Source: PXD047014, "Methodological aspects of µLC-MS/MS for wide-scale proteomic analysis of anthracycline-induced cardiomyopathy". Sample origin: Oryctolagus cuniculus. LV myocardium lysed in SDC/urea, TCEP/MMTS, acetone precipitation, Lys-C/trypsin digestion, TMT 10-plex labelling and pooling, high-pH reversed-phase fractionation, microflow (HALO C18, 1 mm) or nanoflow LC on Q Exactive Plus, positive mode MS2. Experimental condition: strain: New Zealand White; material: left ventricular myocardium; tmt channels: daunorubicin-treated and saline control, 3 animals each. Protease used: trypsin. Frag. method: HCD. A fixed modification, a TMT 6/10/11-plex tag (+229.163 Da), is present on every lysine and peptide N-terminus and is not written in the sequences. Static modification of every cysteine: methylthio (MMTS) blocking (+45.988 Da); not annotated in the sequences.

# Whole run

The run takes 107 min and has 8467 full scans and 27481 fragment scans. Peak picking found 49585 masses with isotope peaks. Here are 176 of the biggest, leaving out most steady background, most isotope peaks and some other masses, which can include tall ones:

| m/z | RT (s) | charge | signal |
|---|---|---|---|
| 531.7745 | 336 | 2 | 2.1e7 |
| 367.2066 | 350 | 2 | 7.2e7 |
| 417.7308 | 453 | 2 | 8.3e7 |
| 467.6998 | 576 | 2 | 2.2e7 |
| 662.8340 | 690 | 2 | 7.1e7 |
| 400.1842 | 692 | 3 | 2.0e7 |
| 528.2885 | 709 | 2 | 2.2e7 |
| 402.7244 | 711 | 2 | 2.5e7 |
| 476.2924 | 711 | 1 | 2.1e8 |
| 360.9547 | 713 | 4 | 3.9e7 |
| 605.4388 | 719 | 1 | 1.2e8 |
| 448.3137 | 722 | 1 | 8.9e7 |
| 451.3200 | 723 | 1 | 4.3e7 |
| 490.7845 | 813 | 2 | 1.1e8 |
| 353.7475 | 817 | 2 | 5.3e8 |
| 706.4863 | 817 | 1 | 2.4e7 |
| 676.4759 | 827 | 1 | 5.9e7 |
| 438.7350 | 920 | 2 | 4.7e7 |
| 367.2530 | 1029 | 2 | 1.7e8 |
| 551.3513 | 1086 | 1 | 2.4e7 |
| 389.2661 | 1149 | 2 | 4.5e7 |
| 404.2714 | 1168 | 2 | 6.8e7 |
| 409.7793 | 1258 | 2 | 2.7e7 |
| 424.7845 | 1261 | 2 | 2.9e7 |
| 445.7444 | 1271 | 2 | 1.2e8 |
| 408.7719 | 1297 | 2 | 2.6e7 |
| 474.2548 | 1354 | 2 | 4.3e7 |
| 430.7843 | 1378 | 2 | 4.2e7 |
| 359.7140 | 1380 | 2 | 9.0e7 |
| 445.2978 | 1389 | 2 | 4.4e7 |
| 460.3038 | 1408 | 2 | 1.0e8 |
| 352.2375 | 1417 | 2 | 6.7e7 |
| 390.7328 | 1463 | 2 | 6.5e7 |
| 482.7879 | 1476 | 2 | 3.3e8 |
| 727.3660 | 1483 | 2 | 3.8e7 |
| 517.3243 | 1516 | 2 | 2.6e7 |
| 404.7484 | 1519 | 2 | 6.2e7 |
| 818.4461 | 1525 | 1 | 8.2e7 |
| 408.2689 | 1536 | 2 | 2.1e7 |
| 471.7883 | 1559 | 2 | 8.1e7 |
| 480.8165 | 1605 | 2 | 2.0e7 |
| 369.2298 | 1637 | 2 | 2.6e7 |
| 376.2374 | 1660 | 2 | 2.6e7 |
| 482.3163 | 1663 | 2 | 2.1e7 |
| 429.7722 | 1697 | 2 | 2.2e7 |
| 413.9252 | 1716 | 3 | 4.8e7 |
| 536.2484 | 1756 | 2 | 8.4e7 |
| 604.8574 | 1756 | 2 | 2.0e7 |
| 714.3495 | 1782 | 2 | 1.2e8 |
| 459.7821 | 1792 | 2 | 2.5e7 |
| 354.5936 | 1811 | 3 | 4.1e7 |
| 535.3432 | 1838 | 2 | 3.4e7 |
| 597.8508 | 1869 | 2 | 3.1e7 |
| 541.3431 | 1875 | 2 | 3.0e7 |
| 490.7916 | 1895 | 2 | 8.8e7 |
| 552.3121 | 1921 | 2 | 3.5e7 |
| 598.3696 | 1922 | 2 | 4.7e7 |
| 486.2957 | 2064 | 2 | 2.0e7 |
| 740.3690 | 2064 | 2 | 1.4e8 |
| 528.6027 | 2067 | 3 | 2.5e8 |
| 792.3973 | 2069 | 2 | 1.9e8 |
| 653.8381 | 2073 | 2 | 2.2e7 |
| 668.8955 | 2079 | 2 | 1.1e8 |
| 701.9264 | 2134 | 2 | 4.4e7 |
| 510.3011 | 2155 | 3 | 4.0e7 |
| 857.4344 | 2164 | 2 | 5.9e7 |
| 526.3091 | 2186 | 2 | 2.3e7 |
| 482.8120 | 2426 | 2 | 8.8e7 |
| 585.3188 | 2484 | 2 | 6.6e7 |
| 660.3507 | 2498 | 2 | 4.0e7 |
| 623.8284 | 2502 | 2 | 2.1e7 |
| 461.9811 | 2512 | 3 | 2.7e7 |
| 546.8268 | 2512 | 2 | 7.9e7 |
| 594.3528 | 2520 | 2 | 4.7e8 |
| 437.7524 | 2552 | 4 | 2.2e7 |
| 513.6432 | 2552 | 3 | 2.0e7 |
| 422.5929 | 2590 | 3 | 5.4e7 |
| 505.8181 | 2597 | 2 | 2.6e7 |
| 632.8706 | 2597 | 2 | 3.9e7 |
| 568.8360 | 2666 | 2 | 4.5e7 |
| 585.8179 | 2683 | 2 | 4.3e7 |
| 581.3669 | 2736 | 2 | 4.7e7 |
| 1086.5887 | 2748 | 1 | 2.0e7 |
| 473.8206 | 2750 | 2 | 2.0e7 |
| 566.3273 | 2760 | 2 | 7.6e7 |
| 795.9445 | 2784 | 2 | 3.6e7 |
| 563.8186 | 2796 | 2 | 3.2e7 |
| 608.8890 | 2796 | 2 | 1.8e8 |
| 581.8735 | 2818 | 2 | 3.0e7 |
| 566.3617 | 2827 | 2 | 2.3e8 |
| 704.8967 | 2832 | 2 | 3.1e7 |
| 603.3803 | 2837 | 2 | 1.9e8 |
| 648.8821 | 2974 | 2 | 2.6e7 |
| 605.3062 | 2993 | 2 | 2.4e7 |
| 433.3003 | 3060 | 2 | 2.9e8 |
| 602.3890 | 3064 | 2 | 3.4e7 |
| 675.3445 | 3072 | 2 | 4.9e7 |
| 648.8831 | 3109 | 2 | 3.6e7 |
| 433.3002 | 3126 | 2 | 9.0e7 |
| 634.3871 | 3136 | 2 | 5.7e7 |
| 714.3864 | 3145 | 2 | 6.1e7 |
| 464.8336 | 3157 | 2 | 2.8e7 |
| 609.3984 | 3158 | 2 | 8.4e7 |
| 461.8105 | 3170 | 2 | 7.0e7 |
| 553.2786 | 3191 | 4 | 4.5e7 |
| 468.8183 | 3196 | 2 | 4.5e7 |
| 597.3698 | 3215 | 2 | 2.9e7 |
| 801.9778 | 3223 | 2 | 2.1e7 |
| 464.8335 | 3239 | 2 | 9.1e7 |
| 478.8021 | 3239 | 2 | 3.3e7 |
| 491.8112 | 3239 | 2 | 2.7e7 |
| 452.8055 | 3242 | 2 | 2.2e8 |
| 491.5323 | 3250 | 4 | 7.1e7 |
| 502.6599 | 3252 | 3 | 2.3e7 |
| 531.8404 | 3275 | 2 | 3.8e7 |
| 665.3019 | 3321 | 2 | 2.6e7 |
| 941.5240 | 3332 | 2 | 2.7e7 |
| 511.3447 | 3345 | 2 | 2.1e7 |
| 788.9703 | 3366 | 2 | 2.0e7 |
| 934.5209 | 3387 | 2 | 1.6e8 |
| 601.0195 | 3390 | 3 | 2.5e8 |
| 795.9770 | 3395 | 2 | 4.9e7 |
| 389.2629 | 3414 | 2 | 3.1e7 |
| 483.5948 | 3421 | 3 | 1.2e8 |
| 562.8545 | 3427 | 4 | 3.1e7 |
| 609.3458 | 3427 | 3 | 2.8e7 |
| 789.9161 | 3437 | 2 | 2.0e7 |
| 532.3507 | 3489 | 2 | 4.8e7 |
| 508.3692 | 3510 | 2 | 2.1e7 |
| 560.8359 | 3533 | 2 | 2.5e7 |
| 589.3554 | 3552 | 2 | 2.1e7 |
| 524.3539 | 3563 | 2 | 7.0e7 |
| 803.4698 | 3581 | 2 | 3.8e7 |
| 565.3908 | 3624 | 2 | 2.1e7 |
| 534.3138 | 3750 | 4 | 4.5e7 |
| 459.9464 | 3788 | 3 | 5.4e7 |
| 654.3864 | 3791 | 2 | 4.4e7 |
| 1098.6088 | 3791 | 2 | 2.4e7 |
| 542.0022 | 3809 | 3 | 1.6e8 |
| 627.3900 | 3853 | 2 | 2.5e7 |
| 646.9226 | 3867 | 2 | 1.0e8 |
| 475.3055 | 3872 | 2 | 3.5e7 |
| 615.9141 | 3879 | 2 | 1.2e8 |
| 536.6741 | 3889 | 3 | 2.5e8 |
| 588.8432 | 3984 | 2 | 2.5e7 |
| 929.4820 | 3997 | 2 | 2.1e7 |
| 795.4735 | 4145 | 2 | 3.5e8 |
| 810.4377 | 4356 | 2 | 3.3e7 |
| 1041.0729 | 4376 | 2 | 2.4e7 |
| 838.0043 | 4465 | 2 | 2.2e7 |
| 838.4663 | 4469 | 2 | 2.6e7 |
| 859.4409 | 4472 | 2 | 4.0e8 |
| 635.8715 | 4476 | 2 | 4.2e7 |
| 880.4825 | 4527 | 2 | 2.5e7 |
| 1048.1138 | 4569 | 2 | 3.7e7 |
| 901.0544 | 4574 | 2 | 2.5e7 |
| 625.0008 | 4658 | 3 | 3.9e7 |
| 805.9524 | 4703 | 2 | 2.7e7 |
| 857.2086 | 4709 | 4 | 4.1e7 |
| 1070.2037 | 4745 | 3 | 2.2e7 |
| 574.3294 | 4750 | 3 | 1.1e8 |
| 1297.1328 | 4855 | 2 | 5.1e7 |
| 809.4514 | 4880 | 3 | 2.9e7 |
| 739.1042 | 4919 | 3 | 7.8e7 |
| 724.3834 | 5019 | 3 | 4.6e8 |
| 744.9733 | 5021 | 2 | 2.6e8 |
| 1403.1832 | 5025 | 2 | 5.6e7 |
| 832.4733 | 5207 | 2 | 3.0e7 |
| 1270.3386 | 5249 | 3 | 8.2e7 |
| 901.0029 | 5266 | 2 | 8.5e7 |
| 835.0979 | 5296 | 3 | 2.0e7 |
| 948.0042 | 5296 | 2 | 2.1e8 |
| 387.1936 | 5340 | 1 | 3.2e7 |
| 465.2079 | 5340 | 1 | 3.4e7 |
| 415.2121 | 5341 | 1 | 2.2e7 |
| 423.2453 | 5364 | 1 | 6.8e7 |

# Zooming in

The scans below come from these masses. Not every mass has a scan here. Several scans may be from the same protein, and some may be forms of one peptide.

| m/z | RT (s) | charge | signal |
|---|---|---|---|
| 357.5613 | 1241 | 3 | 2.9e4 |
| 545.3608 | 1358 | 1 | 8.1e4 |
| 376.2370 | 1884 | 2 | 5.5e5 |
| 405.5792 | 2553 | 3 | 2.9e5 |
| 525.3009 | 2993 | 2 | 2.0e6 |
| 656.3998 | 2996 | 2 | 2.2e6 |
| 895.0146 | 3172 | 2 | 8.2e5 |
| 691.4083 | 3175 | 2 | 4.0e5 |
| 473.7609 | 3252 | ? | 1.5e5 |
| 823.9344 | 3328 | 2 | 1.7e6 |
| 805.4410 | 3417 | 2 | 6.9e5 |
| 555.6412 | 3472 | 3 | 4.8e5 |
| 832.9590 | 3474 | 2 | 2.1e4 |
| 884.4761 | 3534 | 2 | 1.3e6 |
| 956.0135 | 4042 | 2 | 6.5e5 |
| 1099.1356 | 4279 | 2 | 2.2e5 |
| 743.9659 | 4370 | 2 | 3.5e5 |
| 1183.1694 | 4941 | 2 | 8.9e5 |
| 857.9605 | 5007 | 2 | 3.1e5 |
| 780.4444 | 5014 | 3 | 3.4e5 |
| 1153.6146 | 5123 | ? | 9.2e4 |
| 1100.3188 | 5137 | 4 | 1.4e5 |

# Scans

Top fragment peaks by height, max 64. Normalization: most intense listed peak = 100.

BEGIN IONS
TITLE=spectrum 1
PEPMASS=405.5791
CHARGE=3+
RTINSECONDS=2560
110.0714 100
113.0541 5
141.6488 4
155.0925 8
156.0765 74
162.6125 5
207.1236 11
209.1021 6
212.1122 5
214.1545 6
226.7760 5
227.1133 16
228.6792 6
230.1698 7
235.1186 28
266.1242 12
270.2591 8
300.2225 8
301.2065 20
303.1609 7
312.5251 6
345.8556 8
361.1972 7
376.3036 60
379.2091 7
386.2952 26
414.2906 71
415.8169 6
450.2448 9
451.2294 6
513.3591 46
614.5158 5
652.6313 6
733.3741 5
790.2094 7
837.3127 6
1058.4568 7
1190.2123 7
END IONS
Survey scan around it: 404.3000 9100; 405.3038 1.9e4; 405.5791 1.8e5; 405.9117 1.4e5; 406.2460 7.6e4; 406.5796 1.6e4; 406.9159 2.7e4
Proposed sequence: no peptide assigned

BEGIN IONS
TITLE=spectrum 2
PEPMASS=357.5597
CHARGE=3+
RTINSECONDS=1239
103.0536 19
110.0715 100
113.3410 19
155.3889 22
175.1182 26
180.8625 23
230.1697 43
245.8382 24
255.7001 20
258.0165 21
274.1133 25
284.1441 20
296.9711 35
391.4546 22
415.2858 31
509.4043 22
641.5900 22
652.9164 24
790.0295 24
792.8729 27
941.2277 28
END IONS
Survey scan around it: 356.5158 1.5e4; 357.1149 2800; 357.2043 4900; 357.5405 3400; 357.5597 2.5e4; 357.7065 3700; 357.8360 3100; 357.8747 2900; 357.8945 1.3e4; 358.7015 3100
Proposed sequence: unassigned

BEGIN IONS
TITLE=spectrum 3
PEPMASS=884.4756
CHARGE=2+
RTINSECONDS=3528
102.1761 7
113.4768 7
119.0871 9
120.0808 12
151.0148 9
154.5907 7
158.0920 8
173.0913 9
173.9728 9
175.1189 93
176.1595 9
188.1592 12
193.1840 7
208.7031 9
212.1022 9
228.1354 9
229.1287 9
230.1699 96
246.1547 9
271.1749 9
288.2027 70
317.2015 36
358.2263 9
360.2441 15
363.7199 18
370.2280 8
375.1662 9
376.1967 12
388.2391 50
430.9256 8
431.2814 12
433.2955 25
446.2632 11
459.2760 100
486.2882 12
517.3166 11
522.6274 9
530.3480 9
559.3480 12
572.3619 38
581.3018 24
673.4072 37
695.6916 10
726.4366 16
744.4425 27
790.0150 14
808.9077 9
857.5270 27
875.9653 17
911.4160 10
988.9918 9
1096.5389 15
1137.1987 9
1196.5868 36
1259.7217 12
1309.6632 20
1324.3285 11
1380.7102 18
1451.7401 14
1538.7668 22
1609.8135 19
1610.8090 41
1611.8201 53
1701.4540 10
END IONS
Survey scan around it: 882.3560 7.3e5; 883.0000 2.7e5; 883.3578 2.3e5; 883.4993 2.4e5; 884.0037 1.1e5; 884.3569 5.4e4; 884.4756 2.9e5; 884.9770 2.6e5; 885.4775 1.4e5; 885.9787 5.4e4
Proposed sequence: SAAITALNSESTFAR
How sure: firm
Peak assignments: 120.0808 (imm F), 158.0920 (y1-NH3), 173.0913 (TA internal), 175.1189 (y1), 228.1354 (LN internal), 229.1287 (y2-NH3), 230.1699 (cleaved tag), 246.1547 (y2), 317.2015 (b1), 360.2441 (a2), 370.2280 (b2-H2O), 376.1967 (y3-NH3), 388.2391 (b2), 431.2814 (a3), 459.2760 (b3), 572.3619 (b4), 581.3018 (y5), 673.4072 (b5), 726.4366 (b6-H2O), 744.4425 (b6), 857.5270 (b7), 875.9653 (precursor-NH3²⁺), 911.4160 (y8), 1196.5868 (y11), 1309.6632 (y12), 1380.7102 (y13), 1451.7401 (y14)

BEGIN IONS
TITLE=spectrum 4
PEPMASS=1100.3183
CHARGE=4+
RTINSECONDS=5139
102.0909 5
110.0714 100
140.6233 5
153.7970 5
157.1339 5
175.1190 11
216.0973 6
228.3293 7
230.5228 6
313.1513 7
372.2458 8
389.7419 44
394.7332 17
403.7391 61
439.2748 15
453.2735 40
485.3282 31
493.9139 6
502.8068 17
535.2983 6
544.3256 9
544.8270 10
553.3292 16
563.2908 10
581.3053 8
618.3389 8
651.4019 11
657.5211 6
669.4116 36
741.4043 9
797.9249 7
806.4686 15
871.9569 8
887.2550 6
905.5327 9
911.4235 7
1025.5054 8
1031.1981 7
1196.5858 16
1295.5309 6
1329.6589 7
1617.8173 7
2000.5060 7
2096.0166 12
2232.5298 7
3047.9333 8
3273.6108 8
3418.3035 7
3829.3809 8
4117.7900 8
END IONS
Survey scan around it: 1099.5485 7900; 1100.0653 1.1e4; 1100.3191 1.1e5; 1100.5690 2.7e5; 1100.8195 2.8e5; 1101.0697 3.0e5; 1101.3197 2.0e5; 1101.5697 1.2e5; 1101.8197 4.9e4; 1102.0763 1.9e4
Compared with scan 3, the neutral mass is about 2630.31 Da heavier. The peaks in common include scan 3's y1, y5, y8 and y11.
Proposed sequence: AALPSHVVTM[Oxidation]LDNFPTNLHPMSQLSAAITALNSESTFAR
How sure: fair
Alternatives: AALPSHVVTMLDNFPTNLHPM[Oxidation]SQLSAAITALNSESTFAR - speculative
Peak assignments under the best match: 110.0714 (imm H), 175.1190 (y1), 216.0973 (TN internal), 313.1513 (PTN internal), 372.2458 (b2), 394.7332 (b6-H2O²⁺), 403.7391 (b6²⁺), 453.2735 (b7²⁺), 485.3282 (b3), 502.8068 (b8²⁺), 544.3256 (b9-H2O²⁺), 544.8270 (b9-H2O²⁺ iso1), 553.3292 (b9²⁺), 563.2908 (y5-H2O), 581.3053 (y5), 651.4019 (b5-H2O), 669.4116 (b5), 797.9249 (b13²⁺), 806.4686 (b6), 905.5327 (b7), 911.4235 (y8), 1196.5858 (y11)

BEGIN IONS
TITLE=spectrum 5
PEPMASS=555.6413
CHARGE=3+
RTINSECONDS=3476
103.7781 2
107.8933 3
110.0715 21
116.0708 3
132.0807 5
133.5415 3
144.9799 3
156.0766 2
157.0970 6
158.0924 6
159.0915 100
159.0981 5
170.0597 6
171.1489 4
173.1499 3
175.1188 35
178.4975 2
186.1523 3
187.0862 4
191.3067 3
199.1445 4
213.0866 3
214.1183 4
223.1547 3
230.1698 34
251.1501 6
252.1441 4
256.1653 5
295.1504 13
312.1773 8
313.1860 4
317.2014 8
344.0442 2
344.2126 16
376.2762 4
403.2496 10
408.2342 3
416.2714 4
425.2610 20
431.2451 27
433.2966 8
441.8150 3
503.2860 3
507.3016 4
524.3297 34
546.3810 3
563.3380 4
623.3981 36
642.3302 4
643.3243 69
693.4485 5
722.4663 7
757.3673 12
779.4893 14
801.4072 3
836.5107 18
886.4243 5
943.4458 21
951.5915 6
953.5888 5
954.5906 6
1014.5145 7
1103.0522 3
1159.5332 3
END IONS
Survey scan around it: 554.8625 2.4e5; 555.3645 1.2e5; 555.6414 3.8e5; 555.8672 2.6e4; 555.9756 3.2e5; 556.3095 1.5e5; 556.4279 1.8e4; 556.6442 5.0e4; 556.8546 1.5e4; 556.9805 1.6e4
Proposed sequence: NSPDWGGVVVLHR
How sure: firm
Peak assignments: 110.0715 (imm H), 157.0970 (GV internal), 158.0924 (y1-NH3), 159.0915 (imm W), 171.1489 (VV-CO internal), 175.1188 (y1), 199.1445 (VV internal), 213.0866 (PD internal), 214.1183 (GGV internal), 223.1547 (LH-CO internal), 230.1698 (cleaved tag), 251.1501 (LH internal), 256.1653 (GVV internal), 295.1504 (y2-NH3), 312.1773 (y2), 313.1860 (GGVV internal), 344.2126 (b1), 403.2496 (a2), 408.2342 (y3-NH3), 425.2610 (y3), 431.2451 (b2), 503.2860 (y9-NH3²⁺), 507.3016 (y4-NH3), 524.3297 (y4), 623.3981 (y5), 643.3243 (b4), 722.4663 (y6), 779.4893 (y7), 836.5107 (y8), 886.4243 (b6), 943.4458 (b7)

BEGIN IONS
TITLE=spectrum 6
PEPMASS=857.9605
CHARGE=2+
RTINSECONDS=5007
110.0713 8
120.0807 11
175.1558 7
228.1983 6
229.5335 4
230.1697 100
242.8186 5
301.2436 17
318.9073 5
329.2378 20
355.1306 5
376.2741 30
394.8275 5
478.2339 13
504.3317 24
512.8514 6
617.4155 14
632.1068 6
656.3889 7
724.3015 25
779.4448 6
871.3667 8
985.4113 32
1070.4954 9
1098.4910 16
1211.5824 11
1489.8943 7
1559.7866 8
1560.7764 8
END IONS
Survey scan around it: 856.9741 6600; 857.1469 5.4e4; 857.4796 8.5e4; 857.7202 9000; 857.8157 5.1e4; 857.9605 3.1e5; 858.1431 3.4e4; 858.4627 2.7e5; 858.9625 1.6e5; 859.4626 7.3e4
Proposed sequence: VCMDFNIIQK
How sure: firm
Peak assignments: 120.0807 (imm F), 230.1697 (cleaved tag), 301.2436 (a1), 329.2378 (b1), 376.2741 (y1), 478.2339 (b2), 504.3317 (y2), 617.4155 (y3), 724.3015 (b4), 871.3667 (b5), 985.4113 (b6), 1070.4954 (a7), 1098.4910 (b7), 1211.5824 (b8)

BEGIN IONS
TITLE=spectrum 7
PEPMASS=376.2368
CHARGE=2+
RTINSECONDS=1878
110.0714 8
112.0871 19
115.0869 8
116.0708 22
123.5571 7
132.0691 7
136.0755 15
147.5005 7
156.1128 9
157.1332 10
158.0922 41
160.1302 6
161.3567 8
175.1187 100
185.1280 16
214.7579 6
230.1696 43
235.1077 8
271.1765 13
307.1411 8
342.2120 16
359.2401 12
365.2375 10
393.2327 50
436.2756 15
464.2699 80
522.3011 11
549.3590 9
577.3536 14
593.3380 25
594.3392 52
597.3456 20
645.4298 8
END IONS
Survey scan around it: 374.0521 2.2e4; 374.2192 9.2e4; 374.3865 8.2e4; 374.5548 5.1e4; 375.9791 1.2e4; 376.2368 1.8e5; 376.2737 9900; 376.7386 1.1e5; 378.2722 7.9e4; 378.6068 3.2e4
Proposed sequence: unassigned

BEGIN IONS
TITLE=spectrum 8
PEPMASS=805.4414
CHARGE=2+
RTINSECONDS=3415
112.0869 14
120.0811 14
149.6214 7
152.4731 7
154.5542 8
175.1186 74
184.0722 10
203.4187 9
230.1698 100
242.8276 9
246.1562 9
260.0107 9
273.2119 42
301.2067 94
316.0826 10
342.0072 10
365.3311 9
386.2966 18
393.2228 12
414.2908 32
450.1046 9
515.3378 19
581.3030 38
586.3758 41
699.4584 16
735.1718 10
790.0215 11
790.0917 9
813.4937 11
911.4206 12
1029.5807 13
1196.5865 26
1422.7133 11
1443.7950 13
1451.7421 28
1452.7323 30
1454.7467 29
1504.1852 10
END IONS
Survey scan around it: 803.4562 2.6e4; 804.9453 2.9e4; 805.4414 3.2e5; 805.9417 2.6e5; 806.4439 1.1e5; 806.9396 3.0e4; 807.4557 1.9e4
Relative to scan 3, this peptide measures about 158.07 Da lighter. Shared peaks include that scan's y1, y2, y5, y8 and y11. Moved by the same mass: scan 3's b3 to 301.2067 (b1 here), b4 to 414.2908 (b2 here), b5 to 515.3378 (b3 here), b6 to 586.3758 (b4 here), b7 to 699.4584 (b5 here).
Proposed sequence: AITALNSESTFAR
How sure: firm
Peak assignments: 112.0869 (imm R-NH3), 120.0811 (imm F), 175.1186 (y1), 230.1698 (cleaved tag), 246.1562 (y2), 273.2119 (a1), 301.2067 (b1), 386.2966 (a2), 393.2228 (y3), 414.2908 (b2), 515.3378 (b3), 581.3030 (y5), 586.3758 (b4), 699.4584 (b5), 813.4937 (b6), 911.4206 (y8), 1029.5807 (b8), 1196.5865 (y11)

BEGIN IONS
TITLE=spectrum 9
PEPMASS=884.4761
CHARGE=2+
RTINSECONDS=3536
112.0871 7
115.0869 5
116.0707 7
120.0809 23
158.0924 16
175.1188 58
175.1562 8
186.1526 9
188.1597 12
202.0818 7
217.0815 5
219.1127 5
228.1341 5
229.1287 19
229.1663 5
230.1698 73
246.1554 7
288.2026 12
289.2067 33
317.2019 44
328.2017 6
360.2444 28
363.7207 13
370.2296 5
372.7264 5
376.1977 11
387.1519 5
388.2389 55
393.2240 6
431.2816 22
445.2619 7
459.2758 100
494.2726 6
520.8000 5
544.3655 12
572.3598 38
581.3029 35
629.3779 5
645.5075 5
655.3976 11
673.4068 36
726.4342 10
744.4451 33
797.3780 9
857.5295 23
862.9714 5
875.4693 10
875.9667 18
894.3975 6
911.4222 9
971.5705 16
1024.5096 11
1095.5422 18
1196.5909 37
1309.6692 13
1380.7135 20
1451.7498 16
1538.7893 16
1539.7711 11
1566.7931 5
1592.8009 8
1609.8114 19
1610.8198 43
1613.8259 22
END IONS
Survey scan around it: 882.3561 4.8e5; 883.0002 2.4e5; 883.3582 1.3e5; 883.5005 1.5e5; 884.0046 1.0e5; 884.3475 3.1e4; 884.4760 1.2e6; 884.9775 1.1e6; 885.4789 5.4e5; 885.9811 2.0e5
Same precursor as scan 3 and at about the same time. Recurring here: scan 3's y1, y2, y5, y8, y11, y12, y13 and y14.
Proposed sequence: SAAITALNSESTFAR
How sure: firm
Peak assignments: 112.0871 (imm R-NH3), 120.0809 (imm F), 158.0924 (y1-NH3), 175.1188 (y1), 202.0818 (NS internal), 217.0815 (SE internal), 219.1127 (FA internal), 228.1341 (LN internal), 229.1287 (y2-NH3), 230.1698 (cleaved tag), 246.1554 (y2), 289.2067 (a1), 317.2019 (b1), 360.2444 (a2), 370.2296 (b2-H2O), 376.1977 (y3-NH3), 388.2389 (b2), 393.2240 (y3), 431.2816 (a3), 459.2758 (b3), 494.2726 (y4), 544.3655 (a4), 572.3598 (b4), 581.3029 (y5), 655.3976 (b5-H2O), 673.4068 (b5), 726.4342 (b6-H2O), 744.4451 (b6), 797.3780 (y7), 857.5295 (b7), 875.4693 (precursor-H2O²⁺), 875.9667 (precursor-NH3²⁺), 894.3975 (y8-NH3), 911.4222 (y8), 971.5705 (b8), 1024.5096 (y9), 1095.5422 (y10), 1196.5909 (y11), 1309.6692 (y12), 1380.7135 (y13), 1451.7498 (y14)

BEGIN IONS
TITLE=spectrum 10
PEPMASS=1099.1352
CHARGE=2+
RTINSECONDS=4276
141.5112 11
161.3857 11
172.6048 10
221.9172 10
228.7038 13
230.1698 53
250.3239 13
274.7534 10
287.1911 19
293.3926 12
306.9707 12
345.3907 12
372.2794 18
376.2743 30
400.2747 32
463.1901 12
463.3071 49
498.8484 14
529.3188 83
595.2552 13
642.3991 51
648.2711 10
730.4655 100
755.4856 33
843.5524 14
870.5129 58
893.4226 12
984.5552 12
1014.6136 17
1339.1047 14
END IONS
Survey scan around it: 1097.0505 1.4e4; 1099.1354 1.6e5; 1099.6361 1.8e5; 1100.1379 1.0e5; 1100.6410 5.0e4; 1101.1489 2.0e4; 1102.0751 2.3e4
Proposed sequence: GIEILN[Deamidated]NAQGNLPAVSK
How sure: good
Peak assignments: 230.1698 (cleaved tag), 287.1911 (b1), 372.2794 (a2), 376.2743 (y1), 400.2747 (b2), 463.3071 (y2), 529.3188 (b3), 642.3991 (b4), 730.4655 (y5), 755.4856 (b5), 843.5524 (y6), 870.5129 (b6), 984.5552 (b7), 1014.6136 (y8)

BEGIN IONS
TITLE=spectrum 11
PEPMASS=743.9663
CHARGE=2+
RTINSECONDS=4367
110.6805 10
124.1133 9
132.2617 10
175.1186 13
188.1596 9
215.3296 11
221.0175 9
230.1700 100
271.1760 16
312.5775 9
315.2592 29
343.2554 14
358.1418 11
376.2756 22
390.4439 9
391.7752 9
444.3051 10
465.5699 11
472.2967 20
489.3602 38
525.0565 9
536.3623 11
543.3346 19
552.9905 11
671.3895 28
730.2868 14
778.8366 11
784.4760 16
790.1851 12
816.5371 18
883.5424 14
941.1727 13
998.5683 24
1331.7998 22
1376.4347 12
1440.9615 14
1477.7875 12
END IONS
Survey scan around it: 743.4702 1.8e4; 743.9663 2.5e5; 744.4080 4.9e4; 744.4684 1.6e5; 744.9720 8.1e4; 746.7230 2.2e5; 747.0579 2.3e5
Proposed sequence: LEAQLVDLK
How sure: firm
Peak assignments: 230.1700 (cleaved tag), 315.2592 (a1), 343.2554 (b1), 376.2756 (y1), 444.3051 (a2), 472.2967 (b2), 489.3602 (y2), 543.3346 (b3), 671.3895 (b4), 784.4760 (b5), 816.5371 (y5), 883.5424 (b6), 998.5683 (b7)

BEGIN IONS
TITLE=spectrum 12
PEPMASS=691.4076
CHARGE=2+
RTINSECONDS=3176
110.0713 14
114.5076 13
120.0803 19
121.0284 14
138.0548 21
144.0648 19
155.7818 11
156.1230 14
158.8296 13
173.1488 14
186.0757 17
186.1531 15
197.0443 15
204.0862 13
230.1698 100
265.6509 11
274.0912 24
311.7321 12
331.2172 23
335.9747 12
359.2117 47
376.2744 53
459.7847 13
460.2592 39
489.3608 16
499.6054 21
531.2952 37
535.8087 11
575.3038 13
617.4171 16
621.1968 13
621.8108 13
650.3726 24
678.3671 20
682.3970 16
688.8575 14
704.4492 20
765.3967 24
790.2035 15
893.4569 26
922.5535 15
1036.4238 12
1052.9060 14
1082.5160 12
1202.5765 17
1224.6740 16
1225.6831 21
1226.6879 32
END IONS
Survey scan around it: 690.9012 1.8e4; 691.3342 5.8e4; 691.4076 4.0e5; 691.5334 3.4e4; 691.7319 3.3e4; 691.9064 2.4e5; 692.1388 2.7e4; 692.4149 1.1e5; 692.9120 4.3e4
Proposed sequence: ETAFSQIK
How sure: firm
Peak assignments: 120.0803 (imm F), 230.1698 (cleaved tag), 331.2172 (a1), 359.2117 (b1), 376.2744 (y1), 460.2592 (b2), 489.3608 (y2), 531.2952 (b3), 617.4171 (y3), 650.3726 (a4), 678.3671 (b4), 682.3970 (precursor-H2O²⁺), 704.4492 (y4), 765.3967 (b5), 893.4569 (b6), 922.5535 (y6)

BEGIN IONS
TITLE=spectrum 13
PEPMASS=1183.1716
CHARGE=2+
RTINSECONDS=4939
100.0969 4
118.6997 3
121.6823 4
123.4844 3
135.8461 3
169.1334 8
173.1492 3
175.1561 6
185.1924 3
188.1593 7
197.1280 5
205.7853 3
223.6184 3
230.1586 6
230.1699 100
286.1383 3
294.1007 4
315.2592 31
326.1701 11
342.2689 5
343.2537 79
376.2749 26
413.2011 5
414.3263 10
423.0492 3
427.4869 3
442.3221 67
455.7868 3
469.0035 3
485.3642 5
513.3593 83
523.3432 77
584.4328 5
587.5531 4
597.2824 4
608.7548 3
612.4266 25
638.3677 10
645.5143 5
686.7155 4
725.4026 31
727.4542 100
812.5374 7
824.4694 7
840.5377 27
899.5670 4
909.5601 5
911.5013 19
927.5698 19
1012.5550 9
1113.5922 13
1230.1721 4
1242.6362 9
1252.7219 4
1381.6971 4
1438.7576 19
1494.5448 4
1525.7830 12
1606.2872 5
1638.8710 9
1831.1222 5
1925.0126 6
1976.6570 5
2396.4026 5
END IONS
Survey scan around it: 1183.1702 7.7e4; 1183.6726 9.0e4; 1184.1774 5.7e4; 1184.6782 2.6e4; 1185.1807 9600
Proposed sequence: LVAVDISPVETTSVSDFK
How sure: firm
Peak assignments: 169.1334 (PV-CO internal), 197.1280 (PV internal), 230.1699 (cleaved tag), 286.1383 (AVD internal), 315.2592 (a1), 326.1701 (PVE internal), 343.2537 (b1), 376.2749 (y1), 413.2011 (DISP internal), 414.3263 (a2), 442.3221 (b2), 485.3642 (a3), 513.3593 (b3), 523.3432 (y2), 584.4328 (a4), 612.4266 (b4), 638.3677 (y3), 725.4026 (y4), 727.4542 (b5), 812.5374 (a6), 824.4694 (y5), 840.5377 (b6), 909.5601 (b7-H2O), 911.5013 (y6), 927.5698 (b7), 1012.5550 (y7), 1113.5922 (y8), 1242.6362 (y9), 1252.7219 (b10), 1438.7576 (y11), 1525.7830 (y12), 1638.8710 (y13)

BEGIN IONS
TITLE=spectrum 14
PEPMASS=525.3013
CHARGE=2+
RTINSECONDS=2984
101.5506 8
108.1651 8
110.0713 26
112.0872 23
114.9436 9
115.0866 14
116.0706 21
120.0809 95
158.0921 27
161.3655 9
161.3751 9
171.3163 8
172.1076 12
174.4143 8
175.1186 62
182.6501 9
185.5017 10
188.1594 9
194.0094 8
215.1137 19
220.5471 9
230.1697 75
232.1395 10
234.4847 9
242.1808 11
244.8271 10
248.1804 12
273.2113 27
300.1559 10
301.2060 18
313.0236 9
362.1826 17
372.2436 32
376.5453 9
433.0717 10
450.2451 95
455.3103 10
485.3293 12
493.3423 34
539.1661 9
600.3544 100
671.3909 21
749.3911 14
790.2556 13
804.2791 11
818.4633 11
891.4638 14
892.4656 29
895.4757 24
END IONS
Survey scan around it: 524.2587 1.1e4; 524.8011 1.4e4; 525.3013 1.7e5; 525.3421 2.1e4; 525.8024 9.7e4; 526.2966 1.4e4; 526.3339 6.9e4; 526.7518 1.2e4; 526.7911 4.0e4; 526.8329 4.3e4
Proposed sequence: AALDAFGR
How sure: firm
Peak assignments: 112.0872 (imm R-NH3), 120.0809 (imm F), 158.0921 (y1-NH3), 175.1186 (y1), 215.1137 (y2-NH3), 230.1697 (cleaved tag), 232.1395 (y2), 273.2113 (a1), 300.1559 (ALD internal), 301.2060 (b1), 362.1826 (y3-NH3), 372.2436 (b2), 450.2451 (y4), 485.3293 (b3), 600.3544 (b4), 671.3909 (b5), 749.3911 (y7), 818.4633 (b6)

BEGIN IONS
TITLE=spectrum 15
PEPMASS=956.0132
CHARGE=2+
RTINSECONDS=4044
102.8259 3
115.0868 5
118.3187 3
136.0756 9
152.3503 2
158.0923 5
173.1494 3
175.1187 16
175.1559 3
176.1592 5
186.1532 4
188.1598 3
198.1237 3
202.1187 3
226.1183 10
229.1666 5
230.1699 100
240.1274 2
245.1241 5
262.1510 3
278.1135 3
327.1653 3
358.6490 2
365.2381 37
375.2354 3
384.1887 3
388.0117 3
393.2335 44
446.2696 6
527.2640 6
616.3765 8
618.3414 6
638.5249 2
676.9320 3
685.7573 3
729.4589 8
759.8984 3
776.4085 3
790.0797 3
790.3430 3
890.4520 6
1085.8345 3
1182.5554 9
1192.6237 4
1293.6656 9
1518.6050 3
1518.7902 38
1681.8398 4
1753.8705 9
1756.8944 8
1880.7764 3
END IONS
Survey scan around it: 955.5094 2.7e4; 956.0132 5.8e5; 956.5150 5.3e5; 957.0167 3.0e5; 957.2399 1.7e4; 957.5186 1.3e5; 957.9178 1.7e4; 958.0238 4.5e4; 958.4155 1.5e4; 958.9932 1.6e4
Proposed sequence: YPQTGNYELAVALSR
How sure: firm
Peak assignments: 136.0756 (imm Y), 158.0923 (y1-NH3), 175.1187 (y1), 198.1237 (PQ-CO internal), 226.1183 (PQ internal), 230.1699 (cleaved tag), 245.1241 (y2-NH3), 262.1510 (y2), 278.1135 (NY internal), 327.1653 (PQT internal), 365.2381 (y7²⁺), 375.2354 (y3), 384.1887 (PQTG internal), 393.2335 (b1), 446.2696 (y4), 616.3765 (y6), 618.3414 (b3), 729.4589 (y7), 759.8984 (y14²⁺), 776.4085 (b5), 890.4520 (b6), 1182.5554 (b8), 1192.6237 (y11), 1293.6656 (y12), 1518.7902 (y14)

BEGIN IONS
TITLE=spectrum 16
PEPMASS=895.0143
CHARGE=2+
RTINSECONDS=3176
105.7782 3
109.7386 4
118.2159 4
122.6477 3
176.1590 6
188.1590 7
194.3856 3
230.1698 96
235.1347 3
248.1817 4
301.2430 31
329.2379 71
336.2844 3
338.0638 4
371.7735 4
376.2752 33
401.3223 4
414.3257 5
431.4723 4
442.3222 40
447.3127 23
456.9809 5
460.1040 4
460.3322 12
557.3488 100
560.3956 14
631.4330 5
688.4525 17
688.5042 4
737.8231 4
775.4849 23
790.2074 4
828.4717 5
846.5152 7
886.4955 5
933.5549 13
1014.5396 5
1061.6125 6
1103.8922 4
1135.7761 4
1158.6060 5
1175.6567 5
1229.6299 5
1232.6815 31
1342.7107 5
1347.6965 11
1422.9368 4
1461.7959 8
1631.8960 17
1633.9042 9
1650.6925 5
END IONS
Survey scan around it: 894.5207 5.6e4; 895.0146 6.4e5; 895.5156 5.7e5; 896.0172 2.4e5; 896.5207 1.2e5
Proposed sequence: VLN[Deamidated]GNQSASGALAK
How sure: firm
Peak assignments: 230.1698 (cleaved tag), 301.2430 (a1), 329.2379 (b1), 376.2752 (y1), 414.3257 (a2), 442.3222 (b2), 447.3127 (y2), 557.3488 (b3), 560.3956 (y3), 631.4330 (y4), 688.4525 (y5), 775.4849 (y6), 846.5152 (y7), 886.4955 (precursor-NH3²⁺), 933.5549 (y8), 1014.5396 (b8), 1061.6125 (y9), 1175.6567 (y10), 1229.6299 (b11), 1232.6815 (y11), 1342.7107 (b12), 1347.6965 (y12)

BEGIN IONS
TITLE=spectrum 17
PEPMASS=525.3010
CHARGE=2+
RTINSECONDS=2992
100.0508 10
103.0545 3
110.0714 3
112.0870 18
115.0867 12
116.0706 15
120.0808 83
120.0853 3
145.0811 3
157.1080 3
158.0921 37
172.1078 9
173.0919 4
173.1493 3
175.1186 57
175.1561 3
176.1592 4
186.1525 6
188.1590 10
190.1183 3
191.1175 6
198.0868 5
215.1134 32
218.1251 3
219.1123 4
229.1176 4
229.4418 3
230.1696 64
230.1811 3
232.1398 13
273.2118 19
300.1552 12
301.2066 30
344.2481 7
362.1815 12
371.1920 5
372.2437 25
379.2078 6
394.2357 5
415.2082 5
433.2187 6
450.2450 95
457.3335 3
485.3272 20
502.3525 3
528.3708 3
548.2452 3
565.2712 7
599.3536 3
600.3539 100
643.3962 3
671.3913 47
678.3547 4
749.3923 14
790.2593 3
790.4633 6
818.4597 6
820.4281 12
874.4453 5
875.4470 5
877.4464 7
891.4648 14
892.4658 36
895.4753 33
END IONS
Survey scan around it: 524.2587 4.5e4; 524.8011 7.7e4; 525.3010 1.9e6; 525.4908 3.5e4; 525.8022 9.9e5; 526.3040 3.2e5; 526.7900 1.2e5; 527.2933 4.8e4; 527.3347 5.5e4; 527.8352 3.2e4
Same precursor as scan 14 and at about the same time. Shared peaks include scan 14's b3, b4, b5, b6, y1, y2, y4 and y7.
Proposed sequence: AALDAFGR
How sure: firm
Peak assignments: 112.0870 (imm R-NH3), 120.0808 (imm F), 157.1080 (y1-H2O), 158.0921 (y1-NH3), 175.1186 (y1), 191.1175 (AF-CO internal), 215.1134 (y2-NH3), 219.1123 (AF internal), 229.1176 (LD internal), 230.1696 (cleaved tag), 232.1398 (y2), 273.2118 (a1), 300.1552 (ALD internal), 301.2066 (b1), 344.2481 (a2), 362.1815 (y3-NH3), 371.1920 (ALDA internal), 372.2437 (b2), 379.2078 (y3), 433.2187 (y4-NH3), 450.2450 (y4), 457.3335 (a3), 485.3272 (b3), 548.2452 (y5-NH3), 565.2712 (y5), 600.3539 (b4), 643.3962 (a5), 671.3913 (b5), 678.3547 (y6), 749.3923 (y7), 790.4633 (a6), 818.4597 (b6)

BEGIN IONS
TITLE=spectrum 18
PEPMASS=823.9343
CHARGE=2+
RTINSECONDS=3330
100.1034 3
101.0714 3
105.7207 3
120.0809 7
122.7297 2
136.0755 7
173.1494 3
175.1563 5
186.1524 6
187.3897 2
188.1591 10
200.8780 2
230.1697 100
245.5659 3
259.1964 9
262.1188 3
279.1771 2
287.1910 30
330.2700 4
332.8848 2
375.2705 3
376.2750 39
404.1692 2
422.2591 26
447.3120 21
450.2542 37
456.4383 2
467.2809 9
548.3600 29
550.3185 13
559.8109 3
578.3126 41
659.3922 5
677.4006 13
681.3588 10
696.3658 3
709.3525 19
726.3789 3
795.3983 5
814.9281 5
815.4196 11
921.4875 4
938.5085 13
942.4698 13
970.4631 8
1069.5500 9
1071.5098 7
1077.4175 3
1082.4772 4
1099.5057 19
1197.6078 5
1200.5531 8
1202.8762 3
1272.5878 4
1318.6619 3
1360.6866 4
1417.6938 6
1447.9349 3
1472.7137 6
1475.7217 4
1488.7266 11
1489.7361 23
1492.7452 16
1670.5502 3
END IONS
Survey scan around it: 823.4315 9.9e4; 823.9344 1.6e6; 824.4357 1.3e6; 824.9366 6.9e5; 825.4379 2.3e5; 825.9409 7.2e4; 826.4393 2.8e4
Proposed sequence: GYQMNFETAK
How sure: firm
Peak assignments: 101.0714 (imm Q), 120.0809 (imm F), 136.0755 (imm Y), 230.1697 (cleaved tag), 259.1964 (a1), 262.1188 (NF internal), 287.1910 (b1), 376.2750 (y1), 422.2591 (a2), 447.3120 (y2), 450.2542 (b2), 548.3600 (y3), 550.3185 (a3), 578.3126 (b3), 659.3922 (y4-H2O), 677.4006 (y4), 681.3588 (a4), 709.3525 (b4), 814.9281 (precursor-H2O²⁺), 815.4196 (precursor-NH3²⁺), 921.4875 (y6-NH3), 938.5085 (y6), 942.4698 (a6), 970.4631 (b6), 1069.5500 (y7), 1071.5098 (a7), 1082.4772 (b7-NH3), 1099.5057 (b7), 1197.6078 (y8), 1200.5531 (b8)

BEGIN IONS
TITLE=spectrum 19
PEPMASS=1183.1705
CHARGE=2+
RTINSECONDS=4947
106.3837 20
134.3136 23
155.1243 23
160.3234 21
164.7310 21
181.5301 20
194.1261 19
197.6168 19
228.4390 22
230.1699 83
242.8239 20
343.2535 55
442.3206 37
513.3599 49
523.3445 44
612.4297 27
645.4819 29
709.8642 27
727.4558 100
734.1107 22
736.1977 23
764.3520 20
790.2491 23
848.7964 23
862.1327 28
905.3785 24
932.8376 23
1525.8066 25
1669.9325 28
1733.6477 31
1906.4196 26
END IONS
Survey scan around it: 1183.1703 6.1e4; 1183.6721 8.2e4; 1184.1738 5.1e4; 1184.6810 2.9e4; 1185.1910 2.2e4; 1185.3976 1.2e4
Same precursor as scan 13 and at about the same time. Recurring here: that scan's b1, b2, b3, b4, b5, y2 and y12.
Proposed sequence: LVAVDISPVETTSVSDFK
How sure: good
Peak assignments: 230.1699 (cleaved tag), 343.2535 (b1), 442.3206 (b2), 513.3599 (b3), 523.3445 (y2), 612.4297 (b4), 727.4558 (b5), 1525.8066 (y12)

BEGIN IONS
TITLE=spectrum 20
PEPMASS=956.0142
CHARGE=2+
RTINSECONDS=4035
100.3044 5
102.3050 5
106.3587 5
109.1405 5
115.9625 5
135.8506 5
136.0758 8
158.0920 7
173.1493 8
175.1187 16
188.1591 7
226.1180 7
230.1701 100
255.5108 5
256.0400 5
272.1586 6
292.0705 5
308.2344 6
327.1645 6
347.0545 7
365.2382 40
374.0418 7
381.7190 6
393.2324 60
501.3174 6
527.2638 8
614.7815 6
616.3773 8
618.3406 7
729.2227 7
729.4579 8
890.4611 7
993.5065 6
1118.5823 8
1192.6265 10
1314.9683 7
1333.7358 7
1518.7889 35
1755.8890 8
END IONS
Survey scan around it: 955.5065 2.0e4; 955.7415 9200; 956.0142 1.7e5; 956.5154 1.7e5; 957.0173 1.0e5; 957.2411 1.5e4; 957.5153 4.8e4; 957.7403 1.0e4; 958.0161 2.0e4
Same precursor as scan 15 and at about the same time. The peaks in common include that scan's b3, b6, y1, y6, y7, y7²⁺, y11 and y14.
Proposed sequence: YPQTGNYELAVALSR
How sure: firm
Peak assignments: 136.0758 (imm Y), 158.0920 (y1-NH3), 175.1187 (y1), 226.1180 (PQ internal), 230.1701 (cleaved tag), 272.1586 (ALS internal), 327.1645 (PQT internal), 365.2382 (y7²⁺), 393.2324 (b1), 616.3773 (y6), 618.3406 (b3), 729.4579 (y7), 890.4611 (b6), 1118.5823 (y10-NH3), 1192.6265 (y11), 1518.7889 (y14)

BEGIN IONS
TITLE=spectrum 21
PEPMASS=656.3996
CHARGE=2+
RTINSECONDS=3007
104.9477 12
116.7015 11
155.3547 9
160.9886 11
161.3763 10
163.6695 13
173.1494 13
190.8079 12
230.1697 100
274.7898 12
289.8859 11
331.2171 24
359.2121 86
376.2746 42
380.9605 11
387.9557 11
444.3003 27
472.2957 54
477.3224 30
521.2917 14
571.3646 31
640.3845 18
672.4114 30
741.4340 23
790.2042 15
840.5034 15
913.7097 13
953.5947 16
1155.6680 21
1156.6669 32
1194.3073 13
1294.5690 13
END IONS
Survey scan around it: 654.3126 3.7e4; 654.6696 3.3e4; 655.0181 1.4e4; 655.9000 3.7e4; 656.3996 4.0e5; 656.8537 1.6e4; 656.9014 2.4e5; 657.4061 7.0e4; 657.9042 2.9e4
Proposed sequence: EIVTYTK
How sure: firm
Peak assignments: 230.1697 (cleaved tag), 331.2171 (a1), 359.2121 (b1), 376.2746 (y1), 444.3003 (a2), 472.2957 (b2), 477.3224 (y2), 571.3646 (b3), 640.3845 (y3), 672.4114 (b4), 741.4340 (y4), 840.5034 (y5)

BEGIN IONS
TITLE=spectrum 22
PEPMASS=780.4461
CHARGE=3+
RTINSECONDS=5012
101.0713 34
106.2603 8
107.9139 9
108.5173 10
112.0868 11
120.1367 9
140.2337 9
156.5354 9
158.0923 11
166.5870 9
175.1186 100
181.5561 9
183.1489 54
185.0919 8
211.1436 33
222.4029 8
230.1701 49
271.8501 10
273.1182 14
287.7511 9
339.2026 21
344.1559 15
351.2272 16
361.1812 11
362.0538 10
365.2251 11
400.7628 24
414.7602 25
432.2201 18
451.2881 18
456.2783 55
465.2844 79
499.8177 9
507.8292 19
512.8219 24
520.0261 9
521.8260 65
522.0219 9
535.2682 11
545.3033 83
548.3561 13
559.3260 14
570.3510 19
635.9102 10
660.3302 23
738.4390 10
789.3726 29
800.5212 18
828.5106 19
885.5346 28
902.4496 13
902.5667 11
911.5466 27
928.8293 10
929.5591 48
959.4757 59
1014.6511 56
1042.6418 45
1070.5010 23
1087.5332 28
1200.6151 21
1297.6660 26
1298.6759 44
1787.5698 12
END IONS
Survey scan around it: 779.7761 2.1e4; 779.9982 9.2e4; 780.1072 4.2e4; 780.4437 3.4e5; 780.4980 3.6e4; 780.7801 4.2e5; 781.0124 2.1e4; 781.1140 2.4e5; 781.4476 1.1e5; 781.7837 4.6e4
Proposed sequence: RLETVTLPLQGLEDLAADR
How sure: fair
Peak assignments: 101.0713 (imm Q), 112.0868 (imm R-NH3), 158.0923 (y1-NH3), 175.1186 (y1), 183.1489 (LP-CO internal), 211.1436 (LP internal), 230.1701 (cleaved tag), 273.1182 (y2-NH3), 339.2026 (PLQ internal), 344.1559 (y3-NH3), 361.1812 (y3), 365.2251 (b4²⁺), 414.7602 (b5²⁺), 432.2201 (y4), 456.2783 (b6-H2O²⁺), 465.2844 (b6²⁺), 512.8219 (b7-H2O²⁺), 521.8260 (b7²⁺), 535.2682 (y10-H2O²⁺), 545.3033 (y5), 570.3510 (b8²⁺), 660.3302 (y6), 789.3726 (y7), 800.5212 (a5), 828.5106 (b5), 902.4496 (y8), 911.5466 (b6-H2O), 929.5591 (b6), 959.4757 (y9), 1014.6511 (a7), 1042.6418 (b7), 1070.5010 (y10-NH3), 1087.5332 (y10), 1200.6151 (y11), 1297.6660 (y12)

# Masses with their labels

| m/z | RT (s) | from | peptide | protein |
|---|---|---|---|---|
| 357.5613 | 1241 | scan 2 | unknown | - |
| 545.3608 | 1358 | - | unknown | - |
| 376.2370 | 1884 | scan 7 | unknown | - |
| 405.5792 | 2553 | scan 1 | unknown | - |
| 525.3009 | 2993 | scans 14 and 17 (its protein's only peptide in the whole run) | AALDAFGR | HSD17B4 (rests on one peptide) |
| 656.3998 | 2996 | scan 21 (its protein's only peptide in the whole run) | EIVTYTK | DYNC1I2 (rests on one peptide) |
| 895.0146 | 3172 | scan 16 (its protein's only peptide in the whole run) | VLN[Deamidated]GNQSASGALAK | INPP1 (rests on one peptide) |
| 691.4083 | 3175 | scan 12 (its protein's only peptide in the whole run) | ETAFSQIK | KLKB1 (rests on one peptide) |
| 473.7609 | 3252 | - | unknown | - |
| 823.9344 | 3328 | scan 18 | GYQMNFETAK | VDAC1 |
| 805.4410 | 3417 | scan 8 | AITALNSESTFAR | Citrate synthase (A0A5F9DU85) |
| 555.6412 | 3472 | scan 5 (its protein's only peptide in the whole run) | NSPDWGGVVVLHR | AARSD1 (rests on one peptide) |
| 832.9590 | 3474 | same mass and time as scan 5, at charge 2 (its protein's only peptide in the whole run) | NSPDWGGVVVLHR | AARSD1 (rests on one peptide) |
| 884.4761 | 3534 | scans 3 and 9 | SAAITALNSESTFAR | Citrate synthase (A0A5F9DU85) |
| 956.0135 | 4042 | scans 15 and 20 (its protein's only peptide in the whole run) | YPQTGNYELAVALSR | DDOST (rests on one peptide) |
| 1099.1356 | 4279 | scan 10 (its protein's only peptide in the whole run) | GIEILN[Deamidated]NAQGNLPAVSK | ITIH1 (rests on one peptide) |
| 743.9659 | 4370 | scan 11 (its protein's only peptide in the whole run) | LEAQLVDLK | GOPC (rests on one peptide) |
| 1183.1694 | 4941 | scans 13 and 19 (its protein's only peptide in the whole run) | LVAVDISPVETTSVSDFK | ABHD11 (rests on one peptide) |
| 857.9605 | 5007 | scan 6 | VCMDFNIIQK | IARS1 |
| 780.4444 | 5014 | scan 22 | RLETVTLPLQGLEDLAADR (uncertain) | - |
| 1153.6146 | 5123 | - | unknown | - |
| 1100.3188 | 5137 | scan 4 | AALPSHVVTM[Oxidation]LDNFPTNLHPMSQLSAAITALNSESTFAR (site uncertain) | Citrate synthase (A0A5F9DU85) |

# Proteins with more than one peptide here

- Scans 3, 4, 8 and 9: 3 peptides of Citrate synthase (CS, A0A5F9DU85). These scans cover residues 145-183 of its 466 residues.